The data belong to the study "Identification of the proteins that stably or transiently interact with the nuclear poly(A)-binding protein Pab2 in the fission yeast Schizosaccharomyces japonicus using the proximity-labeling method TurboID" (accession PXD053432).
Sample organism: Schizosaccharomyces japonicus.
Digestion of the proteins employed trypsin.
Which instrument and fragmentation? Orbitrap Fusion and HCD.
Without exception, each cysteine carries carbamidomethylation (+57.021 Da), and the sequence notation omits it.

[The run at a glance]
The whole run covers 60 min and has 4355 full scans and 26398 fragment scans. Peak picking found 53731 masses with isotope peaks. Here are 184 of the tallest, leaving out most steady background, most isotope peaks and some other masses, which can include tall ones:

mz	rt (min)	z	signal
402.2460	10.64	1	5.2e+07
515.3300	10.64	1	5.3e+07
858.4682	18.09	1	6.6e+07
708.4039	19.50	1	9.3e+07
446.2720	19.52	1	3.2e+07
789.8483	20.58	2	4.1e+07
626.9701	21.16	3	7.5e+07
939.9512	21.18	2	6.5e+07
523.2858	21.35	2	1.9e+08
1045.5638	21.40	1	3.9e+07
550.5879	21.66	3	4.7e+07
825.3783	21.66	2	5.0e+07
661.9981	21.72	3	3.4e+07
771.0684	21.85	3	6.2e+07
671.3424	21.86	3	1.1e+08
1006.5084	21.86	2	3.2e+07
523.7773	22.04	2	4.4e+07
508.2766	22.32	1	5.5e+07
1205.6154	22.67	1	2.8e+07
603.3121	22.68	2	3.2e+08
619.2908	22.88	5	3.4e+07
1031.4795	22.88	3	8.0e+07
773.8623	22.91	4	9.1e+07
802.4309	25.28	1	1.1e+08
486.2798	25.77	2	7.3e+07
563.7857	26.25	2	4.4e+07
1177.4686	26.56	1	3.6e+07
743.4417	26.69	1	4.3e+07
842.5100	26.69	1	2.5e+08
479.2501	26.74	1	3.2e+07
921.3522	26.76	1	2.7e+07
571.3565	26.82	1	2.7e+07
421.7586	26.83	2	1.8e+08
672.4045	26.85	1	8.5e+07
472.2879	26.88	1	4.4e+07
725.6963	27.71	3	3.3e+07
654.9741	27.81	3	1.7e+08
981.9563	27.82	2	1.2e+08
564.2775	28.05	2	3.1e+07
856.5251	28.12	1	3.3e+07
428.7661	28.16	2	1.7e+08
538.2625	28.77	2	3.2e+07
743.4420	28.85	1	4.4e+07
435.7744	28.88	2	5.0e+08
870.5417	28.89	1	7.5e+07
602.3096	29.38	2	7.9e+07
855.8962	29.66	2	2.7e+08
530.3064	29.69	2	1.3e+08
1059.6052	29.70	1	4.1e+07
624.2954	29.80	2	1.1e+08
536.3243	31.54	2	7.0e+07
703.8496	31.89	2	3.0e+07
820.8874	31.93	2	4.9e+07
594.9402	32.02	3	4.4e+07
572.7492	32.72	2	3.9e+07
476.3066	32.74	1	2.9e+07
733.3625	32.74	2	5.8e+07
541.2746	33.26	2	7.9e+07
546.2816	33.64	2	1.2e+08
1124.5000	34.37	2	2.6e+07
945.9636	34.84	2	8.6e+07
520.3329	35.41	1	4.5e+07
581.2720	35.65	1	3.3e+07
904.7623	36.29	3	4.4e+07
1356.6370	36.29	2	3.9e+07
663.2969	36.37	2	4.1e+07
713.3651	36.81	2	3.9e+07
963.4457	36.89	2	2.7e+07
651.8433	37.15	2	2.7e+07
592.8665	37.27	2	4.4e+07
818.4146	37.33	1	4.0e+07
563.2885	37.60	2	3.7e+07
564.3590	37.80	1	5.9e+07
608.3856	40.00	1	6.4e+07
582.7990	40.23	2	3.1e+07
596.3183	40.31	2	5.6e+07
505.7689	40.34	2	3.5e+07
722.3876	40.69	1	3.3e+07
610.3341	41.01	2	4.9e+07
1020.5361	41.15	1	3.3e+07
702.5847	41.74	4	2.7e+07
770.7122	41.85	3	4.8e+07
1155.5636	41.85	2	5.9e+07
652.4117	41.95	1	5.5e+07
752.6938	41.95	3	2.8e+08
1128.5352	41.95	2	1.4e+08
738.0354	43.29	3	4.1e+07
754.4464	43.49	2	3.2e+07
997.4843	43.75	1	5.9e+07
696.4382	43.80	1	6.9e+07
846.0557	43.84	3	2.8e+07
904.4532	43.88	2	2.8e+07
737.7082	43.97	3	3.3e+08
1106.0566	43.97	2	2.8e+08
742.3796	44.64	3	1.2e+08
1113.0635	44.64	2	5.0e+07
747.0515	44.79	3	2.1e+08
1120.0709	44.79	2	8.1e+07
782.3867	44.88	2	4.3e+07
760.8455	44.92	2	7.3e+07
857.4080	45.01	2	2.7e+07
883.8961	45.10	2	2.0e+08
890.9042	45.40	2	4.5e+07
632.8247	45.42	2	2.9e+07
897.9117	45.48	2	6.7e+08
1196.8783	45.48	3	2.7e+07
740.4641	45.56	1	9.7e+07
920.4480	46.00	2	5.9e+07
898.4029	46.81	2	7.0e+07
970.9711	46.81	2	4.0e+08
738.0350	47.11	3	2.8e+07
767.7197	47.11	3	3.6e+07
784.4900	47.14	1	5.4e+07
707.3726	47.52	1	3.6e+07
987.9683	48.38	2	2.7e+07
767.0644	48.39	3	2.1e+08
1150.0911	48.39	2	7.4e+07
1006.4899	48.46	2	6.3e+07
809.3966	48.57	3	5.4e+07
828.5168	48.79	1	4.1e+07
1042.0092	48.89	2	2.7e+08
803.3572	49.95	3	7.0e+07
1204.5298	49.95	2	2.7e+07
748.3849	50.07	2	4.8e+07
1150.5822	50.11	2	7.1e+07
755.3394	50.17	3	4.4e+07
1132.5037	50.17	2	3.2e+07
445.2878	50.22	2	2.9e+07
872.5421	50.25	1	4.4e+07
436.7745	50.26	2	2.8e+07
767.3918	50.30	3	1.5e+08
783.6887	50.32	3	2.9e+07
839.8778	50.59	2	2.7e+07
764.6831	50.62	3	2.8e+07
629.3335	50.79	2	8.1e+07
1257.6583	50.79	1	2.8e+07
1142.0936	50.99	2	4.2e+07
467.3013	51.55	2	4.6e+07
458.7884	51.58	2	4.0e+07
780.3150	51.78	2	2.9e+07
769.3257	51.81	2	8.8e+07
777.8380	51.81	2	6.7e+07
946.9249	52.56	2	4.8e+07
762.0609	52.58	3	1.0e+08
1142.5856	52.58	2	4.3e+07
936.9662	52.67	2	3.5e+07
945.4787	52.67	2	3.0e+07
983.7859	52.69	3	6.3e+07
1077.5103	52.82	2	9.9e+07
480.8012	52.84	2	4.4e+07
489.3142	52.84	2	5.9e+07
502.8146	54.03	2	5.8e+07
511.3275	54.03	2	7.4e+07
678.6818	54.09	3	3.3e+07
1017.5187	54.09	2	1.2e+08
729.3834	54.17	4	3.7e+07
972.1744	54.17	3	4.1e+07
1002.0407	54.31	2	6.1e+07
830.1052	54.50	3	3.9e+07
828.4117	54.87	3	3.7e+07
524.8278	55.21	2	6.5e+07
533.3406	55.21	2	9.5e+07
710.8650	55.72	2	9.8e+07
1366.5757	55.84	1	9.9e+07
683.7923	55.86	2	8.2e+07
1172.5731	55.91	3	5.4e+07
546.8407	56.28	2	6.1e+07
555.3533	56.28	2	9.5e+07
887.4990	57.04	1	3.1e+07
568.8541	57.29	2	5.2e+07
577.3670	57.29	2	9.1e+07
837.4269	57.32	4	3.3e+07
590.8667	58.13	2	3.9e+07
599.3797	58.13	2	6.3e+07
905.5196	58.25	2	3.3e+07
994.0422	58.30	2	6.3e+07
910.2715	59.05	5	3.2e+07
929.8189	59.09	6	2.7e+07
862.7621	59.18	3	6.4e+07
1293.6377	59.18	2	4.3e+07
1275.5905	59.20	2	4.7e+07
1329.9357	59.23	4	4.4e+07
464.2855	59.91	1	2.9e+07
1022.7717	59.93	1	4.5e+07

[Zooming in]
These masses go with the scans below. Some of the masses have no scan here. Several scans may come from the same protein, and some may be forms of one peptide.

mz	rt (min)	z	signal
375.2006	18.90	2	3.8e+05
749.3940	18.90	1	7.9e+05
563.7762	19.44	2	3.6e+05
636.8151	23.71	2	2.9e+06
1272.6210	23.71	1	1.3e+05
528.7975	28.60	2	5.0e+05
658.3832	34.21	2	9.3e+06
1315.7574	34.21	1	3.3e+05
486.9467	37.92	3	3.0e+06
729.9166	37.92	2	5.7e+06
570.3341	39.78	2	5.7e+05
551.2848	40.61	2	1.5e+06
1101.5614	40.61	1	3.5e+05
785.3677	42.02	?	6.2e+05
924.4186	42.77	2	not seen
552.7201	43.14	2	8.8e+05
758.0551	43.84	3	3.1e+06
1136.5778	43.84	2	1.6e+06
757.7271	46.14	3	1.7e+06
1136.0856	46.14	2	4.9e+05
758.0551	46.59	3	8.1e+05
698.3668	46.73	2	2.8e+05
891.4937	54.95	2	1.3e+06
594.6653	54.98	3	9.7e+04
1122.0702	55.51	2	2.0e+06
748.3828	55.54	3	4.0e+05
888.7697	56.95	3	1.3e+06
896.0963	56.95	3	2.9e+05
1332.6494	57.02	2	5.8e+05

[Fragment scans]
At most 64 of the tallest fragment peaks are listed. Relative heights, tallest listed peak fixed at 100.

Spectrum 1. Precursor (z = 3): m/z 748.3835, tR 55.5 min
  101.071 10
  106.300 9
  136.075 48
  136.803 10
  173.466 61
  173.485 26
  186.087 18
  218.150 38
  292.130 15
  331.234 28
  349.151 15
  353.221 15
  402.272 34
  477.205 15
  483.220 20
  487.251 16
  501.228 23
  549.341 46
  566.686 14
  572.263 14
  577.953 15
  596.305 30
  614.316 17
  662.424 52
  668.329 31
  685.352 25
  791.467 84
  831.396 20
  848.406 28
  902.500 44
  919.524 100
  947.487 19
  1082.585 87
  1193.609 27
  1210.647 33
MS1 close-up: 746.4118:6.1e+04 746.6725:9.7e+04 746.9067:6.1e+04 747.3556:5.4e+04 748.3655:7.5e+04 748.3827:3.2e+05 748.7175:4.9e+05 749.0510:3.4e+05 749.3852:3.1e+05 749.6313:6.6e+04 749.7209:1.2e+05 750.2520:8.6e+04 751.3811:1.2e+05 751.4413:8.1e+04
Interpreted peaks: y8 at 919.524; y9 at 1082.585; y7 at 791.467; y6 at 662.424; immonium Y at 136.075; y5 at 549.341; y8-NH3 at 902.500; y2 at 218.150; y4 at 402.272; y10 at 1210.647; b7-NH3 at 668.329; b6-H2O at 596.305; y3 at 331.234; b8 at 848.406; y10-NH3 at 1193.609; b7 at 685.352; b5 at 501.228; b8-NH3 at 831.396; b5-H2O at 483.220; int(GQ) at 186.087; b6 at 614.316; int(YGQ) at 349.151; int(QY) at 292.130; immonium Q at 101.071
Best match: VAENSIAYGQQYQELFAIAK
Estimated confidence: 99%

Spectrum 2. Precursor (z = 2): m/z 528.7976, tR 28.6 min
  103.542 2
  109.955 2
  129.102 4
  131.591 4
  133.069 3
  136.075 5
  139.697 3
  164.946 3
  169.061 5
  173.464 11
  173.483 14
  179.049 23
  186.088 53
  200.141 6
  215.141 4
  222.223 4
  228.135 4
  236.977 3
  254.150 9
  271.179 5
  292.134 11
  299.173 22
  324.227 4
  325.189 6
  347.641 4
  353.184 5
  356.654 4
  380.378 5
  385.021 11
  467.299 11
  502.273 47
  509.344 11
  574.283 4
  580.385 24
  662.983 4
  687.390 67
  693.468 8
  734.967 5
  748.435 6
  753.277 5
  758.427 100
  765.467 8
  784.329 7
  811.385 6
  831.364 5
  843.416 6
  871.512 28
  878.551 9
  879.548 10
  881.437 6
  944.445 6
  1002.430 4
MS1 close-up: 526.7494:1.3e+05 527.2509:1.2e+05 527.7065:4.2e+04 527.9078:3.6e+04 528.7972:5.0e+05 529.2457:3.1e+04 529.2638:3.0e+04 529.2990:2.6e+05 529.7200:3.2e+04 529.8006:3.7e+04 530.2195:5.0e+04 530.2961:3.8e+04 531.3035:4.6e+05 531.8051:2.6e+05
Interpreted peaks: y7 at 758.427; y6 at 687.390; b2 at 186.088; y4 at 502.273; y8 at 871.512; y1 at 179.049; b3 at 299.173; y2 at 292.134; b9 isotope at 879.548; b9 at 878.551; b8 at 765.467; b8-NH3 at 748.435; int(NI-CO) at 200.141; b2-NH3 at 169.061; b4-NH3 at 353.184; a3 at 271.179; int(PII) at 324.227; int(NI) at 228.135
Best match: ANIAGKPIIC
Estimated confidence: 99%

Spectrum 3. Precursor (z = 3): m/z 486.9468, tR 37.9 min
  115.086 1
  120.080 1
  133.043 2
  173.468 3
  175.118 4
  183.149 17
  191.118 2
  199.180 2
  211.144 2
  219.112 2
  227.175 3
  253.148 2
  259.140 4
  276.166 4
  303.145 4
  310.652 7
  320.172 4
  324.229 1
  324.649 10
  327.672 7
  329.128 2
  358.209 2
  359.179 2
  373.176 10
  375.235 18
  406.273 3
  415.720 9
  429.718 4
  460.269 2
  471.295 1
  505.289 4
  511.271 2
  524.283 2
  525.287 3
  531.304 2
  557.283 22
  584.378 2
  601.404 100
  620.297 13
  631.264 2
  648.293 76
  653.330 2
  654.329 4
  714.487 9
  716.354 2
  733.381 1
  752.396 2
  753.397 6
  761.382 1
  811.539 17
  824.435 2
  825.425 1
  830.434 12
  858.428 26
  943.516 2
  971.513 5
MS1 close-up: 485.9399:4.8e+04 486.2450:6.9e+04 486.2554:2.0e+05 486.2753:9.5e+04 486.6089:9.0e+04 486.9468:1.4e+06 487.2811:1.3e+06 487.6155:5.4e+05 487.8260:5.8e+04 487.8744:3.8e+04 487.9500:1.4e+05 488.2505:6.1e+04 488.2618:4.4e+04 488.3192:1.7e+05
Interpreted peaks: y5 at 601.404; b5 at 648.293; b7 at 858.428; y3 at 375.235; y7 at 811.539; int(PI-CO) at 183.149; a5 at 620.297; a7 at 830.434; b6++ at 373.176; b5++ at 324.649; y6 at 714.487; b8 at 971.513; b2 at 320.172; b7++ at 429.718; b2-NH3 at 303.145; y2-NH3 at 259.140; y1 at 175.118; y2 at 276.166; y7++ at 406.273; int(II) at 227.175; a8 at 943.516; int(PI) at 211.144; y3-NH3 at 358.209; y5-NH3 at 584.378; int(PAC) at 329.128; immonium C(cam) at 133.043; int(II-CO) at 199.180; b5-NH3 at 631.264; int(PII) at 324.229; y4-NH3 at 471.295
Best match: YRPACPIILVTR
Estimated confidence: 99%

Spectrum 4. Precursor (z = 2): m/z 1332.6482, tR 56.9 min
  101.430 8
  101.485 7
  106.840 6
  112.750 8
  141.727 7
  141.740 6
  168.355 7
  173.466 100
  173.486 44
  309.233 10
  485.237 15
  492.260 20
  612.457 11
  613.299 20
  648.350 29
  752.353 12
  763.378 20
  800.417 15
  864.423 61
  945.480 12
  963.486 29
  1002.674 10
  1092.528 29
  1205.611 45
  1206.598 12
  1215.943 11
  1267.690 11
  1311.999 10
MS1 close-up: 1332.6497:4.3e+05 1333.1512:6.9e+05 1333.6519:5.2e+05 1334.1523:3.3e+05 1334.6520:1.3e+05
Interpreted peaks: y8 at 864.423; y11 at 1205.611; y9 at 963.486; y6 at 648.350; y10 at 1092.528; y7 at 763.378; y4 at 492.260; b5 at 613.299; b4 at 485.237; b7-NH3 at 752.353; y9-H2O at 945.480
Best match: IENQQGVNNFDSILEVTDGVM(+15.99)VAR
Estimated confidence: 90%

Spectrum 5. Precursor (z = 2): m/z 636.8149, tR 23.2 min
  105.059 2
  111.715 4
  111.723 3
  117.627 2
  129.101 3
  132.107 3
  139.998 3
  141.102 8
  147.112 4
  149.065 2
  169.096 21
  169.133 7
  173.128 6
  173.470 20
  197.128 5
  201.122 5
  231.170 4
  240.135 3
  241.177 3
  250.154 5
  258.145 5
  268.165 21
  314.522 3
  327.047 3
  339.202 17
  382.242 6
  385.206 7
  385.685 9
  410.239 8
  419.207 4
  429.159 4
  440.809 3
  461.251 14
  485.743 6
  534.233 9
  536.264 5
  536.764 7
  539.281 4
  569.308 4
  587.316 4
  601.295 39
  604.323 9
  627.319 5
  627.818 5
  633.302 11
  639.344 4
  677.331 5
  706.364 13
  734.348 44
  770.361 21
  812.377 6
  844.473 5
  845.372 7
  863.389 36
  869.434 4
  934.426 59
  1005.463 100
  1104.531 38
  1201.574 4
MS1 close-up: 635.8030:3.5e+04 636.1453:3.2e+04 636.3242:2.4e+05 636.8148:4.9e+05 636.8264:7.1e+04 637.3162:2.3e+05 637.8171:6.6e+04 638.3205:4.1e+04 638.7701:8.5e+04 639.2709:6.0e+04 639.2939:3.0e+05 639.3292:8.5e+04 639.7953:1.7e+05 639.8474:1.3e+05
Interpreted peaks: y9 at 1005.463; y8 at 934.426; y6 at 734.348; y11++ at 601.295; y10 at 1104.531; y7 at 863.389; b2 at 169.096; b3 at 268.165; b4 at 339.202; y3 at 461.251; a2 at 141.102; b5 at 410.239; y7-H2O at 845.372; int(PV-CO) at 169.133; a5 at 382.242; b9 at 812.377; int(PV) at 197.128; b3-H2O at 250.154; y5 at 677.331; y2-NH3 at 258.145; y11 at 1201.574; y1 at 147.112; b6 at 539.281; y1-H2O at 129.101
Best match: APVAAEGSEWQK
Estimated confidence: 99%

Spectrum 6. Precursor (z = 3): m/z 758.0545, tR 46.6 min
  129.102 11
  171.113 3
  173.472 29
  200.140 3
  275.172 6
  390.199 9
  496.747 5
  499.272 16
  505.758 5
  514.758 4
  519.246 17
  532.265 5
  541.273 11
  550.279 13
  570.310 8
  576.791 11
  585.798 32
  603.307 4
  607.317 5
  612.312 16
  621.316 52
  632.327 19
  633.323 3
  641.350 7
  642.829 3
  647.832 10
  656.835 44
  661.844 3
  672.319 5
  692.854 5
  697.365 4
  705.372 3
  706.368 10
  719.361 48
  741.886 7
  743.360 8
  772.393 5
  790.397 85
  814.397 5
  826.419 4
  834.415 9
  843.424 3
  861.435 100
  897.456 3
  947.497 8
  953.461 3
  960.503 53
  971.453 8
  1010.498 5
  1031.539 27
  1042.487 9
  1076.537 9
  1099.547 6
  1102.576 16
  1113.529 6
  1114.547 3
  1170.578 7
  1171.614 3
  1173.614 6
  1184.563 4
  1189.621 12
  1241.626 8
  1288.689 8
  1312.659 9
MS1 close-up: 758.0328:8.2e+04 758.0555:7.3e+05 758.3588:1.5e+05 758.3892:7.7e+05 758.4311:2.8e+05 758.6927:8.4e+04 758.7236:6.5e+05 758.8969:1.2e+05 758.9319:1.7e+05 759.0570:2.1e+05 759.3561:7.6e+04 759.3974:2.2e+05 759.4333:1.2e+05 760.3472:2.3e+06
Interpreted peaks: y9 at 861.435; y8 at 790.397; y10 at 960.503; b12++ at 621.316; y7 at 719.361; b13++ at 656.835; b11++ at 585.798; y11 at 1031.539; y6 at 632.327; y5 at 519.246; y12 at 1102.576; b4 at 499.272; b12-H2O++ at 612.312; b10++ at 550.279; y1-H2O at 129.102; b10-H2O++ at 541.273; b11-H2O++ at 576.791; b13-H2O++ at 647.832; b14++ at 706.368; b13 at 1312.659; y4 at 390.199; b12 at 1241.626; b11 at 1170.578; b15++ at 741.886; y13 at 1173.614; b10 at 1099.547; y3 at 275.172; b9-H2O at 1010.498; y8-H2O at 772.393; b9-H2O++ at 505.758; b7 at 826.419; b9++ at 514.758; y2-H2O at 200.140; int(AV) at 171.113; y9-H2O at 843.424
Best match: KPLCPTETTAAAAVAASLEN(+0.98)GAK
Estimated confidence: 99%

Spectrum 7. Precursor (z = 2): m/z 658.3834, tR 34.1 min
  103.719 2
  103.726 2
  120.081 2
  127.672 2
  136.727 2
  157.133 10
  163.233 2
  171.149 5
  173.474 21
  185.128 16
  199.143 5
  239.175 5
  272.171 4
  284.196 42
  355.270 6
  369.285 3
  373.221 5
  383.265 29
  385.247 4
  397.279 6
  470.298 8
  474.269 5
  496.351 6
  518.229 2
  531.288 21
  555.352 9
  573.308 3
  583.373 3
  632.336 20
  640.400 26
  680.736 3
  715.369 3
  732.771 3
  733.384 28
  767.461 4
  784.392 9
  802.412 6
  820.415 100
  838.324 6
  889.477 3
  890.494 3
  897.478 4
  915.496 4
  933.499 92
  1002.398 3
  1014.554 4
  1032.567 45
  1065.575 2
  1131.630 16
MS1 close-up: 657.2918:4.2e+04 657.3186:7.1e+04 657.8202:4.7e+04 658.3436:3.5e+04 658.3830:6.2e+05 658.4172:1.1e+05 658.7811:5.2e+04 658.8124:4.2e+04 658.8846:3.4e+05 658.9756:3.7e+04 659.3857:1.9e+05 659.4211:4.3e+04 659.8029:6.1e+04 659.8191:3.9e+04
Interpreted peaks: y8 at 820.415; y9 at 933.499; y10 at 1032.567; b3 at 284.196; b4 at 383.265; y7 at 733.384; y5 at 531.288; y6 at 632.336; b2 at 185.128; y11 at 1131.630; a2 at 157.133; b5 at 496.351; a4 at 355.270; y8-H2O at 802.412; y3 at 373.221; int(VV-CO) at 171.149; y4 at 474.269; int(VV) at 199.143; b8-H2O at 767.461; y2 at 272.171; y9-H2O at 915.496; y10-H2O at 1014.554; y7-H2O at 715.369
Best match: AIVVLSTTGTTPR
Estimated confidence: 99%

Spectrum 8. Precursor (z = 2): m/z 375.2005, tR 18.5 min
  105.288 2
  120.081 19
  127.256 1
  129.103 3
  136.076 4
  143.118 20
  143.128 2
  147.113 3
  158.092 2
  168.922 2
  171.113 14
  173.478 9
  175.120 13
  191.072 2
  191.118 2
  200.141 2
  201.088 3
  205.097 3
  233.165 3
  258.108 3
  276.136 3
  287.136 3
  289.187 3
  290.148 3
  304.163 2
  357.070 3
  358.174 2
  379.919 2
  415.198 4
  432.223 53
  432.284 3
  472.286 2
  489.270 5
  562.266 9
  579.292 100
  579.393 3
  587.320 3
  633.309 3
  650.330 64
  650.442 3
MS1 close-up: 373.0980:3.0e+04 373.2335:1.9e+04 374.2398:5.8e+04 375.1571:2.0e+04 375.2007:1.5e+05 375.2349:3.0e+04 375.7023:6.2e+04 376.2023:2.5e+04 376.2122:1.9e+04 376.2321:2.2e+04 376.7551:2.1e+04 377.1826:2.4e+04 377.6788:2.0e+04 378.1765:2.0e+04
Interpreted peaks: y5 at 579.292; y6 at 650.330; y4 at 432.223; a2 at 143.118; immonium F at 120.081; b2 at 171.113; y1 at 175.120; y5-NH3 at 562.266; y4-NH3 at 415.198; y2-NH3 at 287.136; int(AFG) at 276.136; int(GAE) at 258.108; y6-NH3 at 633.309; y5++ at 290.148; int(AE) at 201.088; int(FG) at 205.097; y1-NH3 at 158.092; y3-NH3 at 358.174; y2 at 304.163
Best match: VAFGAER
Estimated confidence: 99%

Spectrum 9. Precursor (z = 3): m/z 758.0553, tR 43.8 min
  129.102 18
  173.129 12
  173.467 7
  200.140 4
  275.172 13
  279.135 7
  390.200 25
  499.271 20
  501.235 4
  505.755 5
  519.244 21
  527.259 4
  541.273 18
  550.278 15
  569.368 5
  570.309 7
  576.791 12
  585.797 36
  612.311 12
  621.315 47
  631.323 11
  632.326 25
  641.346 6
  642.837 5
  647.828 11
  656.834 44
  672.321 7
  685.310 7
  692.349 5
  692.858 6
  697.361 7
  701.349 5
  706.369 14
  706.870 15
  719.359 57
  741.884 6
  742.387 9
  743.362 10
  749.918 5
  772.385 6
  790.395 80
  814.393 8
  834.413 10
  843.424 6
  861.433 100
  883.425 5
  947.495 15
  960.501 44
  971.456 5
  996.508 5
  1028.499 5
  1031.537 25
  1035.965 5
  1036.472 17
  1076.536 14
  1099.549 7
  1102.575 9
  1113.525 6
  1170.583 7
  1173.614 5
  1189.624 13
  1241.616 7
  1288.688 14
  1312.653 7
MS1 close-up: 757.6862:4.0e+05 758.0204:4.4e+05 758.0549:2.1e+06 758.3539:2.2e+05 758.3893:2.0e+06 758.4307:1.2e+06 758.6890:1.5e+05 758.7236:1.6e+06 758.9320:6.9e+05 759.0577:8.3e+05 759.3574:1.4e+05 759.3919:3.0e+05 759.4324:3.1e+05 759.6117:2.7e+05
The same precursor as scan 6, but 3 min earlier. The peaks in common include that scan's y6, y7, y8, y9, y10, y11, y12 and y13.
Interpreted peaks: y9 at 861.433; y8 at 790.395; y7 at 719.359; b12++ at 621.315; b13++ at 656.834; y10 at 960.501; b11++ at 585.797; y4 at 390.200; y6 at 632.326; y11 at 1031.537; y5 at 519.244; b4 at 499.271; y1-H2O at 129.102; b10-H2O++ at 541.273; b10++ at 550.278; b14++ isotope at 706.870; b14++ at 706.369; y3 at 275.172; b11-H2O++ at 576.791; b12-H2O++ at 612.311; b13-H2O++ at 647.828; b15++ isotope at 742.387; y12 at 1102.575; b13 at 1312.653; b10 at 1099.549; b11 at 1170.583; b12 at 1241.616; y9-H2O at 843.424; b15++ at 741.884; y8-H2O at 772.385; y7-H2O at 701.349; y13 at 1173.614; b9-H2O++ at 505.755; y5-H2O at 501.235; y2-H2O at 200.140
Best match: KPLCPTETTAAAAVAASLEN(+0.98)GAK
Estimated confidence: 99%

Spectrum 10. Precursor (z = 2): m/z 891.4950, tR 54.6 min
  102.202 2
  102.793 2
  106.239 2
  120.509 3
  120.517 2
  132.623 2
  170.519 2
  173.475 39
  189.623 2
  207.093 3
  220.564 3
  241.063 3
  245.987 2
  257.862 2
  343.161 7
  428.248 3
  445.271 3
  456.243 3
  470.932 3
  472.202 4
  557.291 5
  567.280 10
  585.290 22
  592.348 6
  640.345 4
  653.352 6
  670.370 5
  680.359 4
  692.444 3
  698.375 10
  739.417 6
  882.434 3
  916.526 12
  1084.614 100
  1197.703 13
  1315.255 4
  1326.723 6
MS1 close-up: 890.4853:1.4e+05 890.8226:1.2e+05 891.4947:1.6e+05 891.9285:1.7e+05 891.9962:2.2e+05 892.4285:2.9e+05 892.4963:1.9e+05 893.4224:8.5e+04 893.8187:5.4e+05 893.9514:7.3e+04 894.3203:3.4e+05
Interpreted peaks: y10 at 1084.614; b6 at 585.290; y11 at 1197.703; y8 at 916.526; b6-H2O at 567.280; b7 at 698.375; b4 at 343.161; y5 at 592.348; y12 at 1326.723; a6 at 557.291; int(PAPQVF) at 640.345; b7-H2O at 680.359; b5 at 456.243; y4 at 445.271; y4-NH3 at 428.248
Best match: GDLGIEIPAPQVFVAQK
Estimated confidence: 90%

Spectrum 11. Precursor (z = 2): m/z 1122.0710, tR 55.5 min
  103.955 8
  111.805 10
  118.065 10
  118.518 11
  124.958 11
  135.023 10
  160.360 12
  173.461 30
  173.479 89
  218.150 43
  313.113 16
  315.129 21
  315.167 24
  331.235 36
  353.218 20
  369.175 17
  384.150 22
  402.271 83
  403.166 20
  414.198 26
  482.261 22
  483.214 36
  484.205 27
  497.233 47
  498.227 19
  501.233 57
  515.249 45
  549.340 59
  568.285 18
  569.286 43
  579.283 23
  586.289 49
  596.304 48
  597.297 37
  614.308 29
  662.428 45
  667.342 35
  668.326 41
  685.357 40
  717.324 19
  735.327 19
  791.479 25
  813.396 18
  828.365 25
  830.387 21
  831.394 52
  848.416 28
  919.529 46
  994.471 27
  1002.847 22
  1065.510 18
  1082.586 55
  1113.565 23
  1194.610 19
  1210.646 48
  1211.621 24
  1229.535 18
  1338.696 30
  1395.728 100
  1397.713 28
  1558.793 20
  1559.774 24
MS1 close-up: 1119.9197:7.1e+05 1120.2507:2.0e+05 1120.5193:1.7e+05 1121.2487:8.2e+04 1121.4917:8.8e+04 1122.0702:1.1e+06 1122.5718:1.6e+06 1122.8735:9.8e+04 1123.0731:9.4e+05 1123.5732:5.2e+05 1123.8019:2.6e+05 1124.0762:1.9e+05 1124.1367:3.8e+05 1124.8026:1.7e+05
The same neutral mass as scan 1, at another charge and at about the same time. Recurring here: scan 1's y3, y4, y5, y6, y7, y8, y9 and y10.
Interpreted peaks: y12 at 1395.728; y4 at 402.271; y5 at 549.340; b5 at 501.233; y9 at 1082.586; b8-NH3 at 831.394; b6-H2O at 596.304; y10 at 1210.646; y8 at 919.529; y6 at 662.428; y2 at 218.150; b7-NH3 at 668.326; b7 at 685.357; b6-NH3 at 597.297; y3 at 331.235; b5-H2O at 483.214; b7-H2O at 667.342; y11 at 1338.696; b6 at 614.308; b8 at 848.416; b5-NH3 at 484.205; b4 at 414.198; y7 at 791.479; int(NSI) at 315.167; precursor-NH3++ at 1113.565; int(AEN) at 315.129; y13 at 1558.793
Best match: VAENSIAYGQQYQELFAIAK
Estimated confidence: 99%

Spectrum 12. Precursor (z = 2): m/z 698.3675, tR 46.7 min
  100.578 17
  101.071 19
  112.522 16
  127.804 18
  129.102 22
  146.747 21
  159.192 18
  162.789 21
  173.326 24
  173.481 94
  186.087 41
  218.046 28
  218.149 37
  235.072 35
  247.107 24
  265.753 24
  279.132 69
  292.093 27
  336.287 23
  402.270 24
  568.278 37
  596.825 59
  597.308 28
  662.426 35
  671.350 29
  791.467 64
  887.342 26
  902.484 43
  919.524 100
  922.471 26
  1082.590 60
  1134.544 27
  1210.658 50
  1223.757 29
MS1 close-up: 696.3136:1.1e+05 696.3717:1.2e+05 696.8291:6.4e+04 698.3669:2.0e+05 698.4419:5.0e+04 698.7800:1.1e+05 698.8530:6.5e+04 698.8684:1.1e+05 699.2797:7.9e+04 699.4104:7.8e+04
Compared with scan 11, this peptide measures about 847.41 Da lighter. Shared peaks include that scan's y2, y4, y6, y7, y8, y9 and y10.
Interpreted peaks: y8 at 919.524; y7 at 791.467; y9 at 1082.590; y10-H2O++ at 596.825; y10 at 1210.658; y8-NH3 at 902.484; b2 at 186.087; y2 at 218.149; y6 at 662.426; y10-NH3++ at 597.308; y4 at 402.270; y1-H2O at 129.102; immonium Q at 101.071
Best match: GQQYQELFAIAK
Estimated confidence: 99%

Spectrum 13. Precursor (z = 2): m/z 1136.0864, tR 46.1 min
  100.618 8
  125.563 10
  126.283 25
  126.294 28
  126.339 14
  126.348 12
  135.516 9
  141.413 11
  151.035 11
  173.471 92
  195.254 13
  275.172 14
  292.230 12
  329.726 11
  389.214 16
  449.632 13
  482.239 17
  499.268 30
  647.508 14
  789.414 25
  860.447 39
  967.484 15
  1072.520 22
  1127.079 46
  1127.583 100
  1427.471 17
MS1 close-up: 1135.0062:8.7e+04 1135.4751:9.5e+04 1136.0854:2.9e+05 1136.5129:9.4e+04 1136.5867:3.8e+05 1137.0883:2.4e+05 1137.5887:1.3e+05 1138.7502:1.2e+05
Against scan 6, the neutral mass is about 0.98 Da lighter. Recurring here: that scan's b4 and y3. Shifted by that mass: that scan's y4 to 389.214, y8 to 789.414, y9 to 860.447.
Interpreted peaks: precursor-NH3++ at 1127.583; precursor-H2O++ at 1127.079; y9 at 860.447; b4 at 499.268; y8 at 789.414; b4-NH3 at 482.239; y4 at 389.214; y3 at 275.172
Best match: KPLCPTETTAAAAVAASLENGAK
Estimated confidence: 60%

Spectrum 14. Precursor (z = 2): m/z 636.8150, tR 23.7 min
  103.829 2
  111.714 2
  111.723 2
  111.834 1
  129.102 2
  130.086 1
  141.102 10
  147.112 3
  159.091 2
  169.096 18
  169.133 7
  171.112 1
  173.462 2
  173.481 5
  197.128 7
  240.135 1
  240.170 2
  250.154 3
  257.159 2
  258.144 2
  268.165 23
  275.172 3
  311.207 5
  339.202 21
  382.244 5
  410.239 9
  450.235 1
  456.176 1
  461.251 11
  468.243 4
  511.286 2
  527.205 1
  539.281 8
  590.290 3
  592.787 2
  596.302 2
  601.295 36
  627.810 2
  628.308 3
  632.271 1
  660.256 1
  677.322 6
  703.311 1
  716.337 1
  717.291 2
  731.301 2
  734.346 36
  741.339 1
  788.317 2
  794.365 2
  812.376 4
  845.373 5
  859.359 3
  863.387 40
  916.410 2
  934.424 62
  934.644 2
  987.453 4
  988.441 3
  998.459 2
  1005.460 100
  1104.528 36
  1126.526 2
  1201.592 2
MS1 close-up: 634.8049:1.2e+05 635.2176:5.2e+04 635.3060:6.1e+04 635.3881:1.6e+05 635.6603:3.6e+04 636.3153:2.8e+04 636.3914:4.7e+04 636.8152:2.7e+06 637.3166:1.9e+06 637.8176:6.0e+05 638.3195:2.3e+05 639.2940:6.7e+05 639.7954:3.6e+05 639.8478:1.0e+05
Same precursor as scan 5. The peaks in common include that scan's y5, y6, y7, y8, y9, y10, y11 and y11++.
Interpreted peaks: y9 at 1005.460; y8 at 934.424; y7 at 863.387; y6 at 734.346; y11++ at 601.295; y10 at 1104.528; b3 at 268.165; b4 at 339.202; b2 at 169.096; y3 at 461.251; a2 at 141.102; b5 at 410.239; b6 at 539.281; int(PV) at 197.128; int(PV-CO) at 169.133; y5 at 677.322; y7-H2O at 845.373; a4 at 311.207; a5 at 382.244; b9 at 812.376; y9-H2O at 987.453; int(PVAAE) at 468.243; y1 at 147.112; y2 at 275.172; y4 at 590.290; y9-NH3 at 988.441; b3-H2O at 250.154; b9-H2O at 794.365; y8-H2O at 916.410; y11 at 1201.592; y11-NH3++ at 592.787; y2-NH3 at 258.144; b10 at 998.459; b7 at 596.302; a6 at 511.286; immonium W at 159.091; a3 at 240.170; y1-H2O at 129.102; y2-H2O at 257.159; precursor-H2O++ at 627.810; int(VA) at 171.112; y1-NH3 at 130.086; y6-H2O at 716.337
Best match: APVAAEGSEWQK
Estimated confidence: 99%

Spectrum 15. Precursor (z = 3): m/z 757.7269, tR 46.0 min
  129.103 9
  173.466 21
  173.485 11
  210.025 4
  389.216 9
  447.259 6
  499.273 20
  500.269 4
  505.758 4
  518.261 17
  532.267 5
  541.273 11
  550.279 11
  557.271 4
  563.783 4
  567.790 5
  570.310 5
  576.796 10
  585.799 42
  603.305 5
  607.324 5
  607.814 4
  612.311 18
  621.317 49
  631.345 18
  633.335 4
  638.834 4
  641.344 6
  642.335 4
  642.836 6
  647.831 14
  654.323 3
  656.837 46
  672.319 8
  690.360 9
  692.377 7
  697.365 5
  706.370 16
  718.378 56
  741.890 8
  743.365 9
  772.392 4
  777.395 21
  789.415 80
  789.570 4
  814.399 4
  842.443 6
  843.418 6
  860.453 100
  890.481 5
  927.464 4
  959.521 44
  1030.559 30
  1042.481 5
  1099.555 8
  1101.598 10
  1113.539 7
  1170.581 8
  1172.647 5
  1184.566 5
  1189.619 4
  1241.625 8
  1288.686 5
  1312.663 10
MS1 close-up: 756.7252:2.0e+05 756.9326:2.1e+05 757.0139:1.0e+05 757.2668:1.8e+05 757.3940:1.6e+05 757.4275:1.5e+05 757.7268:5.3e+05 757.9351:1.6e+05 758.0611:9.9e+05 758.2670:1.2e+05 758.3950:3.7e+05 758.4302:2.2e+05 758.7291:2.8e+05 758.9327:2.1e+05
Compared with scan 6, this peptide measures about 0.98 Da lighter. Shared peaks include scan 6's b11, b11++, b12, b12++, b13, b13++, b14++ and b15++. Moved by the same mass: that scan's y4 to 389.216, y5 to 518.261, y6 to 631.345, y7 to 718.378, y8 to 789.415.
Interpreted peaks: y9 at 860.453; y8 at 789.415; y7 at 718.378; b12++ at 621.317; b13++ at 656.837; y10 at 959.521; b11++ at 585.799; y11 at 1030.559; b4 at 499.273; y6 at 631.345; b12-H2O++ at 612.311; y5 at 518.261; b14++ at 706.370; b13-H2O++ at 647.831; b10++ at 550.279; b10-H2O++ at 541.273; y12 at 1101.598; b11-H2O++ at 576.796; b13 at 1312.663; y4 at 389.216; y1-H2O at 129.103; b10 at 1099.555; b15++ at 741.890; b12 at 1241.625; b11 at 1170.581; y9-H2O at 842.443; y9-NH3 at 843.418; b8 at 927.464; b9-H2O++ at 505.758; y8-NH3 at 772.392
Best match: KPLCPTETTAAAAVAASLENGAK
Estimated confidence: 99%

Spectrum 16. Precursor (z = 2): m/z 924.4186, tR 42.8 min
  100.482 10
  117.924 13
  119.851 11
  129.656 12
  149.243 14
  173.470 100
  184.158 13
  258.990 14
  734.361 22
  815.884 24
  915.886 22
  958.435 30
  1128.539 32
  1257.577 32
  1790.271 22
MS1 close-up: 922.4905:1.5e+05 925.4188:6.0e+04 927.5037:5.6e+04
Interpreted peaks: y11 at 1257.577; y10 at 1128.539; y8 at 958.435; y14++ at 815.884; y13++ at 734.361
Best match: GCYPIEAVTYM(+15.99)AETAR
Estimated confidence: 90%

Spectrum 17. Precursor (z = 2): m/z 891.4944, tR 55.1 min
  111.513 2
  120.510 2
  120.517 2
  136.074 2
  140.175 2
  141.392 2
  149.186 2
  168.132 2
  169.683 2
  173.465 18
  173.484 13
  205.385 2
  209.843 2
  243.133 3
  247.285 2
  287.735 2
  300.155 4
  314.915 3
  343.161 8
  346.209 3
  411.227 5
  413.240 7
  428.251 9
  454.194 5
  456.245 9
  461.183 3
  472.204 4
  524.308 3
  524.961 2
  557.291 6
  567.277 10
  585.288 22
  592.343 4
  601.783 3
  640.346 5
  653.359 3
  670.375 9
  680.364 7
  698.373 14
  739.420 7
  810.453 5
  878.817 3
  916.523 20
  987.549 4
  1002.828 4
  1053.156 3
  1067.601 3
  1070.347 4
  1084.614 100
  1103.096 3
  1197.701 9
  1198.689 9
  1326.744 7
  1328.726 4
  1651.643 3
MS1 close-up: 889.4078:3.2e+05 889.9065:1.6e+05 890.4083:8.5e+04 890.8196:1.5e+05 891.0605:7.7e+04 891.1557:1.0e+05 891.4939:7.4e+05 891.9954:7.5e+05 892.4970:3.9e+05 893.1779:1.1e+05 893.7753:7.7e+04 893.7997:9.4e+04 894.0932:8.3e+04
The same precursor as scan 10. Shared peaks include scan 10's b5, b6, b7, y5, y8, y10, y11 and y12.
Interpreted peaks: y10 at 1084.614; b6 at 585.288; y8 at 916.523; b7 at 698.373; b6-H2O at 567.277; y11 at 1197.701; y4-NH3 at 428.251; a7 at 670.375; b5 at 456.245; b4 at 343.161; y12 at 1326.744; b7-H2O at 680.364; int(LGIE) at 413.240; a6 at 557.291; int(PAPQVF) at 640.346; y5 at 592.343; int(GIE) at 300.155; y3 at 346.209; int(IE) at 243.133
Best match: GDLGIEIPAPQVFVAQK
Estimated confidence: 99%

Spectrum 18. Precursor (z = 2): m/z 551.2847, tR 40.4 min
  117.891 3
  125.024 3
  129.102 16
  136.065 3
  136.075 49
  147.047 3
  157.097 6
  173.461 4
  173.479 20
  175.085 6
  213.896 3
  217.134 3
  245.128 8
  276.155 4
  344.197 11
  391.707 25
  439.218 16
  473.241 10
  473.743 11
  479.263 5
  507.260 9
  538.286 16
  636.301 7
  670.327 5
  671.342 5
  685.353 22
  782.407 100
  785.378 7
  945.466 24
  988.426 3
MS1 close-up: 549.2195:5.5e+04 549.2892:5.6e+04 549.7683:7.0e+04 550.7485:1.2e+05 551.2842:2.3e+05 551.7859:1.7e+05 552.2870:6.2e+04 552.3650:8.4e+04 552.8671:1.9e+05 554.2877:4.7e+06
Interpreted peaks: y6 at 782.407; immonium Y at 136.075; y6++ at 391.707; y7 at 945.466; y5 at 685.353; y3 at 439.218; a2 at 129.102; y4 at 538.286; int(PFV) at 344.197; y7++ isotope at 473.743; y7++ at 473.241; int(VYPF) at 507.260; int(PF) at 245.128; int(PFVYE) at 636.301; b2 at 157.097; y2 at 276.155; int(PF-CO) at 217.134
Best match: GVYPFVYEK
Estimated confidence: 99%

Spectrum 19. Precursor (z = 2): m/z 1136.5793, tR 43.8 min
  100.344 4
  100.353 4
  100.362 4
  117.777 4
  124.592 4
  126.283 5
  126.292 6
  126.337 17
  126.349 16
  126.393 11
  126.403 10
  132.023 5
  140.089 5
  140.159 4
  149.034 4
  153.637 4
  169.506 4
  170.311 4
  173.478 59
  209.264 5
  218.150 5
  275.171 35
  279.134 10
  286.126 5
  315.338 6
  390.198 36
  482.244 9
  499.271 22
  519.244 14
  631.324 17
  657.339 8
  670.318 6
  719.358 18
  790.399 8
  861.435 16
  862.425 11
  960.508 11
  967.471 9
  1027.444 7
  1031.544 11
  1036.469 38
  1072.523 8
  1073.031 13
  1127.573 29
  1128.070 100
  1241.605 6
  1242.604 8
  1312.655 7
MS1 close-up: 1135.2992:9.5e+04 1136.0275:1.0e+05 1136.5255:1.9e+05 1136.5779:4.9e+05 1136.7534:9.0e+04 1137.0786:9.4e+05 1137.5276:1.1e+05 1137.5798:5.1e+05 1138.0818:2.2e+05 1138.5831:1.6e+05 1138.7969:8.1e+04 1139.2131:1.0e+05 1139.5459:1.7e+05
The same neutral mass as scan 9, in a different charge state and at about the same time. Shared peaks include that scan's y3, y4, y5, y7, y8, y9, y10 and y11.
Interpreted peaks: precursor-NH3++ at 1128.070; y4 at 390.198; y3 at 275.171; precursor-H2O++ at 1127.573; b4 at 499.271; y7 at 719.358; y9 at 861.435; y5 at 519.244; y22++ isotope at 1073.031; y10 at 960.508; y11 at 1031.544; y20++ at 967.471; b4-NH3 at 482.244; y8 at 790.399; y22++ at 1072.523; b12 isotope at 1242.604; b13 at 1312.655; b12 at 1241.605; y2 at 218.150
Best match: KPLCPTETTAAAAVAASLEN(+0.98)GAK
Estimated confidence: 98%

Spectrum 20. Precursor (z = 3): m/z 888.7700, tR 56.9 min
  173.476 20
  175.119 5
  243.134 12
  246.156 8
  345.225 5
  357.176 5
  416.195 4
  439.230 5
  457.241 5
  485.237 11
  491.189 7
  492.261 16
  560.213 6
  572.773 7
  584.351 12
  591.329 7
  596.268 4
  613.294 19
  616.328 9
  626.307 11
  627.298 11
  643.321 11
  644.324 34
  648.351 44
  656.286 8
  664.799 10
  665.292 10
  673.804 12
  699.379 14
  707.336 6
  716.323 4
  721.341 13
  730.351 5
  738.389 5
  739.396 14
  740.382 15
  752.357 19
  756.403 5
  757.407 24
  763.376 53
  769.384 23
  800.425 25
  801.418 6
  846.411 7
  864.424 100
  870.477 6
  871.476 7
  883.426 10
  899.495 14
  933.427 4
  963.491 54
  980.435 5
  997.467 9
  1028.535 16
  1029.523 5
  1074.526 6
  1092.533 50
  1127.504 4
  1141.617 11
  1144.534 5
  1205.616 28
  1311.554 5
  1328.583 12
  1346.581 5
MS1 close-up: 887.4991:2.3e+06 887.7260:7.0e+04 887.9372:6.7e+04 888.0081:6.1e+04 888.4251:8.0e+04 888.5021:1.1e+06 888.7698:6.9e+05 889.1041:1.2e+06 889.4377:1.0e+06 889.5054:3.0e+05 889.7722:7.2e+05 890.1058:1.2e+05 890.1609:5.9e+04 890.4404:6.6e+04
The same neutral mass as scan 4, at another charge and at about the same time. Recurring here: scan 4's b5, y4, y6, y7, y8, y9, y10 and y11.
Interpreted peaks: y8 at 864.424; y9 at 963.491; y7 at 763.376; y10 at 1092.533; y6 at 648.351; y11 at 1205.616; y8-CH4SO at 800.425; b7 at 769.384; b5 at 613.294; b7-NH3 at 752.357; y10-CH4SO at 1028.535; y4 at 492.261; y9-CH4SO at 899.495; y7-CH4SO at 699.379; y6-CH4SO at 584.351; b2 at 243.134; b12-H2O at 1328.583; y11-CH4SO at 1141.617; b4 at 485.237; b8 at 883.426; b9 at 997.467; y2 at 246.156; int(NNFD) at 491.189; y8-H2O at 846.411; y5 at 591.329; y10-H2O at 1074.526; b12 at 1346.581; y1 at 175.119; b10 at 1144.534; b9-NH3 at 980.435; y3 at 345.225; a4 at 457.241; b3 at 357.176; b10-NH3 at 1127.504; b5-NH3 at 596.268
Best match: IENQQGVNNFDSILEVTDGVM(+15.99)VAR
Estimated confidence: 99%

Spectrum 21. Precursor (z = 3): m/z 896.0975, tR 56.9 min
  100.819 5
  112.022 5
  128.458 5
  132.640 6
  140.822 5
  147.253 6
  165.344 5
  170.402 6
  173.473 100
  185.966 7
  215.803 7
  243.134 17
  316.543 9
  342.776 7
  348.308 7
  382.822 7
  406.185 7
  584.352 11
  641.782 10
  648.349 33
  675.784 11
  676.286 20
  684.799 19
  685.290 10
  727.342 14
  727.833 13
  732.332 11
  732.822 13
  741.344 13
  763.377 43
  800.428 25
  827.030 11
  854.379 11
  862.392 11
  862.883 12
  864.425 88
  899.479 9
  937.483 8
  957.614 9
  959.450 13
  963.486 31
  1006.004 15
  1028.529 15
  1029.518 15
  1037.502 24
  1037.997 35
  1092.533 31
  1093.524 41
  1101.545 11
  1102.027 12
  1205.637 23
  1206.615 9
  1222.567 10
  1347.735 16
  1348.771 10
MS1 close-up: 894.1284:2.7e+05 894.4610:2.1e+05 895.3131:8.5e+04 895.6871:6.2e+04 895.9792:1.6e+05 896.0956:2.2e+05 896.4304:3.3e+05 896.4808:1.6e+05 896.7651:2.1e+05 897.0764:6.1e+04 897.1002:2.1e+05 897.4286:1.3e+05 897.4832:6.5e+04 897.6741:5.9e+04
Interpreted peaks: y8 at 864.425; y7 at 763.377; y19++ isotope at 1037.997; y6 at 648.349; y10 at 1092.533; y9 at 963.486; y8-CH4SO at 800.428; y19++ at 1037.502; y11 at 1205.637; b2 at 243.134; y17++ at 959.450; y20++ at 1101.545; y6-CH4SO at 584.352; y22++ at 1222.567
Best match: IENQQGVNNFDSILEVTDGVM(+15.99)VAR and a sodium ion in place of a proton (+21.982 Da), position not fixed by the fragments
Estimated confidence: 40%

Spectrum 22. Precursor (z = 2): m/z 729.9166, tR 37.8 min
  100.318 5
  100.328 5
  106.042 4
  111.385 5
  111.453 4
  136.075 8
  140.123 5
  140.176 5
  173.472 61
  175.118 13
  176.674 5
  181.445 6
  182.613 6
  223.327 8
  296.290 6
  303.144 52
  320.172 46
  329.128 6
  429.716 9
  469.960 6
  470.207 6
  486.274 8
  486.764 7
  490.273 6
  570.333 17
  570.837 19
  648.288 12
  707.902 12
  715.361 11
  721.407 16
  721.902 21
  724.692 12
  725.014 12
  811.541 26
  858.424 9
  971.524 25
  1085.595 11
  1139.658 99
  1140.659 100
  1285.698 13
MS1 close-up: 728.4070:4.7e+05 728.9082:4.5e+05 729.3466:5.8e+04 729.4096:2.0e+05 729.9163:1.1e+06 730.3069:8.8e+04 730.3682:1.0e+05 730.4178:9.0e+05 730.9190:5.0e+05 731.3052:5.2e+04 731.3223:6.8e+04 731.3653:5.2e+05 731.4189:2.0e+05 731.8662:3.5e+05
Same neutral mass as scan 3, at another charge and at about the same time. The peaks in common include scan 3's b2, b5, b7, b7++, b8, y1 and y7.
Interpreted peaks: y10 isotope at 1140.659; y10 at 1139.658; b2-NH3 at 303.144; b2 at 320.172; y7 at 811.541; b8 at 971.524; precursor-NH3++ isotope at 721.902; y10++ isotope at 570.837; y10++ at 570.333; precursor-NH3++ at 721.407; y1 at 175.118; b5 at 648.288; b7++ at 429.716; b7 at 858.424; immonium Y at 136.075; int(PAC) at 329.128
Best match: YRPACPIILVTR
Estimated confidence: 90%

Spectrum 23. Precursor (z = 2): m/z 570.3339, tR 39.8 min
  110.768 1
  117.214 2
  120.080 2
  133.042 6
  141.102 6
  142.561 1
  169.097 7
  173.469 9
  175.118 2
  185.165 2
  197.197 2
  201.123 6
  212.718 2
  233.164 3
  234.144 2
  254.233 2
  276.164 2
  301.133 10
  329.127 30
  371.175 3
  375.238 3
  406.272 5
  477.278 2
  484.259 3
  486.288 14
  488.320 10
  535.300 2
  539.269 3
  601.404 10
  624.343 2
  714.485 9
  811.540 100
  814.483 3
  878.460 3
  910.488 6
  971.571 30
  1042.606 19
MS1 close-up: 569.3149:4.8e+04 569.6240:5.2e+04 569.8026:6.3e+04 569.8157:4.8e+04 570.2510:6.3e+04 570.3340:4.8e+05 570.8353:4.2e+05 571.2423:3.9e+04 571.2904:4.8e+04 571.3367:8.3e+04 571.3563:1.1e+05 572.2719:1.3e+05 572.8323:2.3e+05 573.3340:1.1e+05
Relative to scan 3, this peptide measures about 319.17 Da lighter. The peaks in common include that scan's y1, y2, y3, y5, y6, y7 and y7++. Shifted by that mass: scan 3's b5 to 329.127 (b3 here), b7 to 539.269 (b5 here).
Interpreted peaks: y7 at 811.540; b3 at 329.127; y8 at 971.571; y9 at 1042.606; y8++ at 486.288; y5 at 601.404; a3 at 301.133; y4 at 488.320; y6 at 714.485; b2 at 169.097; a2 at 141.102; immonium C(cam) at 133.042; int(VT) at 201.123; y7++ at 406.272; b5 at 539.269; int(CPI) at 371.175; y3 at 375.238; int(CPII) at 484.259; y8-H2O++ at 477.278; y2 at 276.164; y1 at 175.118
Best match: PACPIILVTR
Estimated confidence: 99%

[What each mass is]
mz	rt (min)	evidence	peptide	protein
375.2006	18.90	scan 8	VAFGAER	pyk1
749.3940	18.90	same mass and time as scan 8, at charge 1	VAFGAER	pyk1
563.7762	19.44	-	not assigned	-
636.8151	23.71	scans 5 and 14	APVAAEGSEWQK	pyk1
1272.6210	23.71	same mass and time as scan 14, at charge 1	APVAAEGSEWQK	pyk1
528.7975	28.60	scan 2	ANIAGKPIIC	pyk1
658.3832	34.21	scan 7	AIVVLSTTGTTPR	pyk1
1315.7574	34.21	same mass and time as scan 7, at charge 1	AIVVLSTTGTTPR	pyk1
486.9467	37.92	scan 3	YRPACPIILVTR	pyk1
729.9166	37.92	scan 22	YRPACPIILVTR	pyk1
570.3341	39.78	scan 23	PACPIILVTR	pyk1
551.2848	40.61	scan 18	GVYPFVYEK	pyk1
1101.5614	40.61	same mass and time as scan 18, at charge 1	GVYPFVYEK	pyk1
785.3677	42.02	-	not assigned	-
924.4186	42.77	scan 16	GCYPIEAVTYM(+15.99)AETAR	pyk1
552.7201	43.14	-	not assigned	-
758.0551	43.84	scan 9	KPLCPTETTAAAAVAASLEN(+0.98)GAK	pyk1
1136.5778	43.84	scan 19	KPLCPTETTAAAAVAASLEN(+0.98)GAK	pyk1
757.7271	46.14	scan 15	KPLCPTETTAAAAVAASLENGAK	pyk1
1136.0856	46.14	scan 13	KPLCPTETTAAAAVAASLENGAK (uncertain)	pyk1, if the peptide is right
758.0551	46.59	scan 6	KPLCPTETTAAAAVAASLEN(+0.98)GAK	pyk1
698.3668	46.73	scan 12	GQQYQELFAIAK	pyk1
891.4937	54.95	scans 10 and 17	GDLGIEIPAPQVFVAQK	pyk1
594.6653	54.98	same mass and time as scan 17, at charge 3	GDLGIEIPAPQVFVAQK	pyk1
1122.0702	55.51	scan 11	VAENSIAYGQQYQELFAIAK	pyk1
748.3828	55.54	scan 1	VAENSIAYGQQYQELFAIAK	pyk1
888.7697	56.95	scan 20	IENQQGVNNFDSILEVTDGVM(+15.99)VAR	pyk1
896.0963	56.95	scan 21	IENQQGVNNFDSILEVTDGVM(+15.99)VAR and a sodium ion in place of a proton (+21.982 Da), position not fixed by the fragments (only a guess)	pyk1, if the peptide is right
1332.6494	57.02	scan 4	IENQQGVNNFDSILEVTDGVM(+15.99)VAR	pyk1

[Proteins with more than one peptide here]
- Scans 1, 2, 3, 4, 5, 6, 7, 8, 9, 10, 11, 12, 14, 15, 16, 17, 18, 19, 20, 22 and 23: 13 peptides of Pyruvate kinase (pyk1, B6K173). These scans cover residues 248-288, 294-303, 345-416, 421-432, 445-465 and 471-477 of its 511 residues. Scans 13 and 21 may belong here too.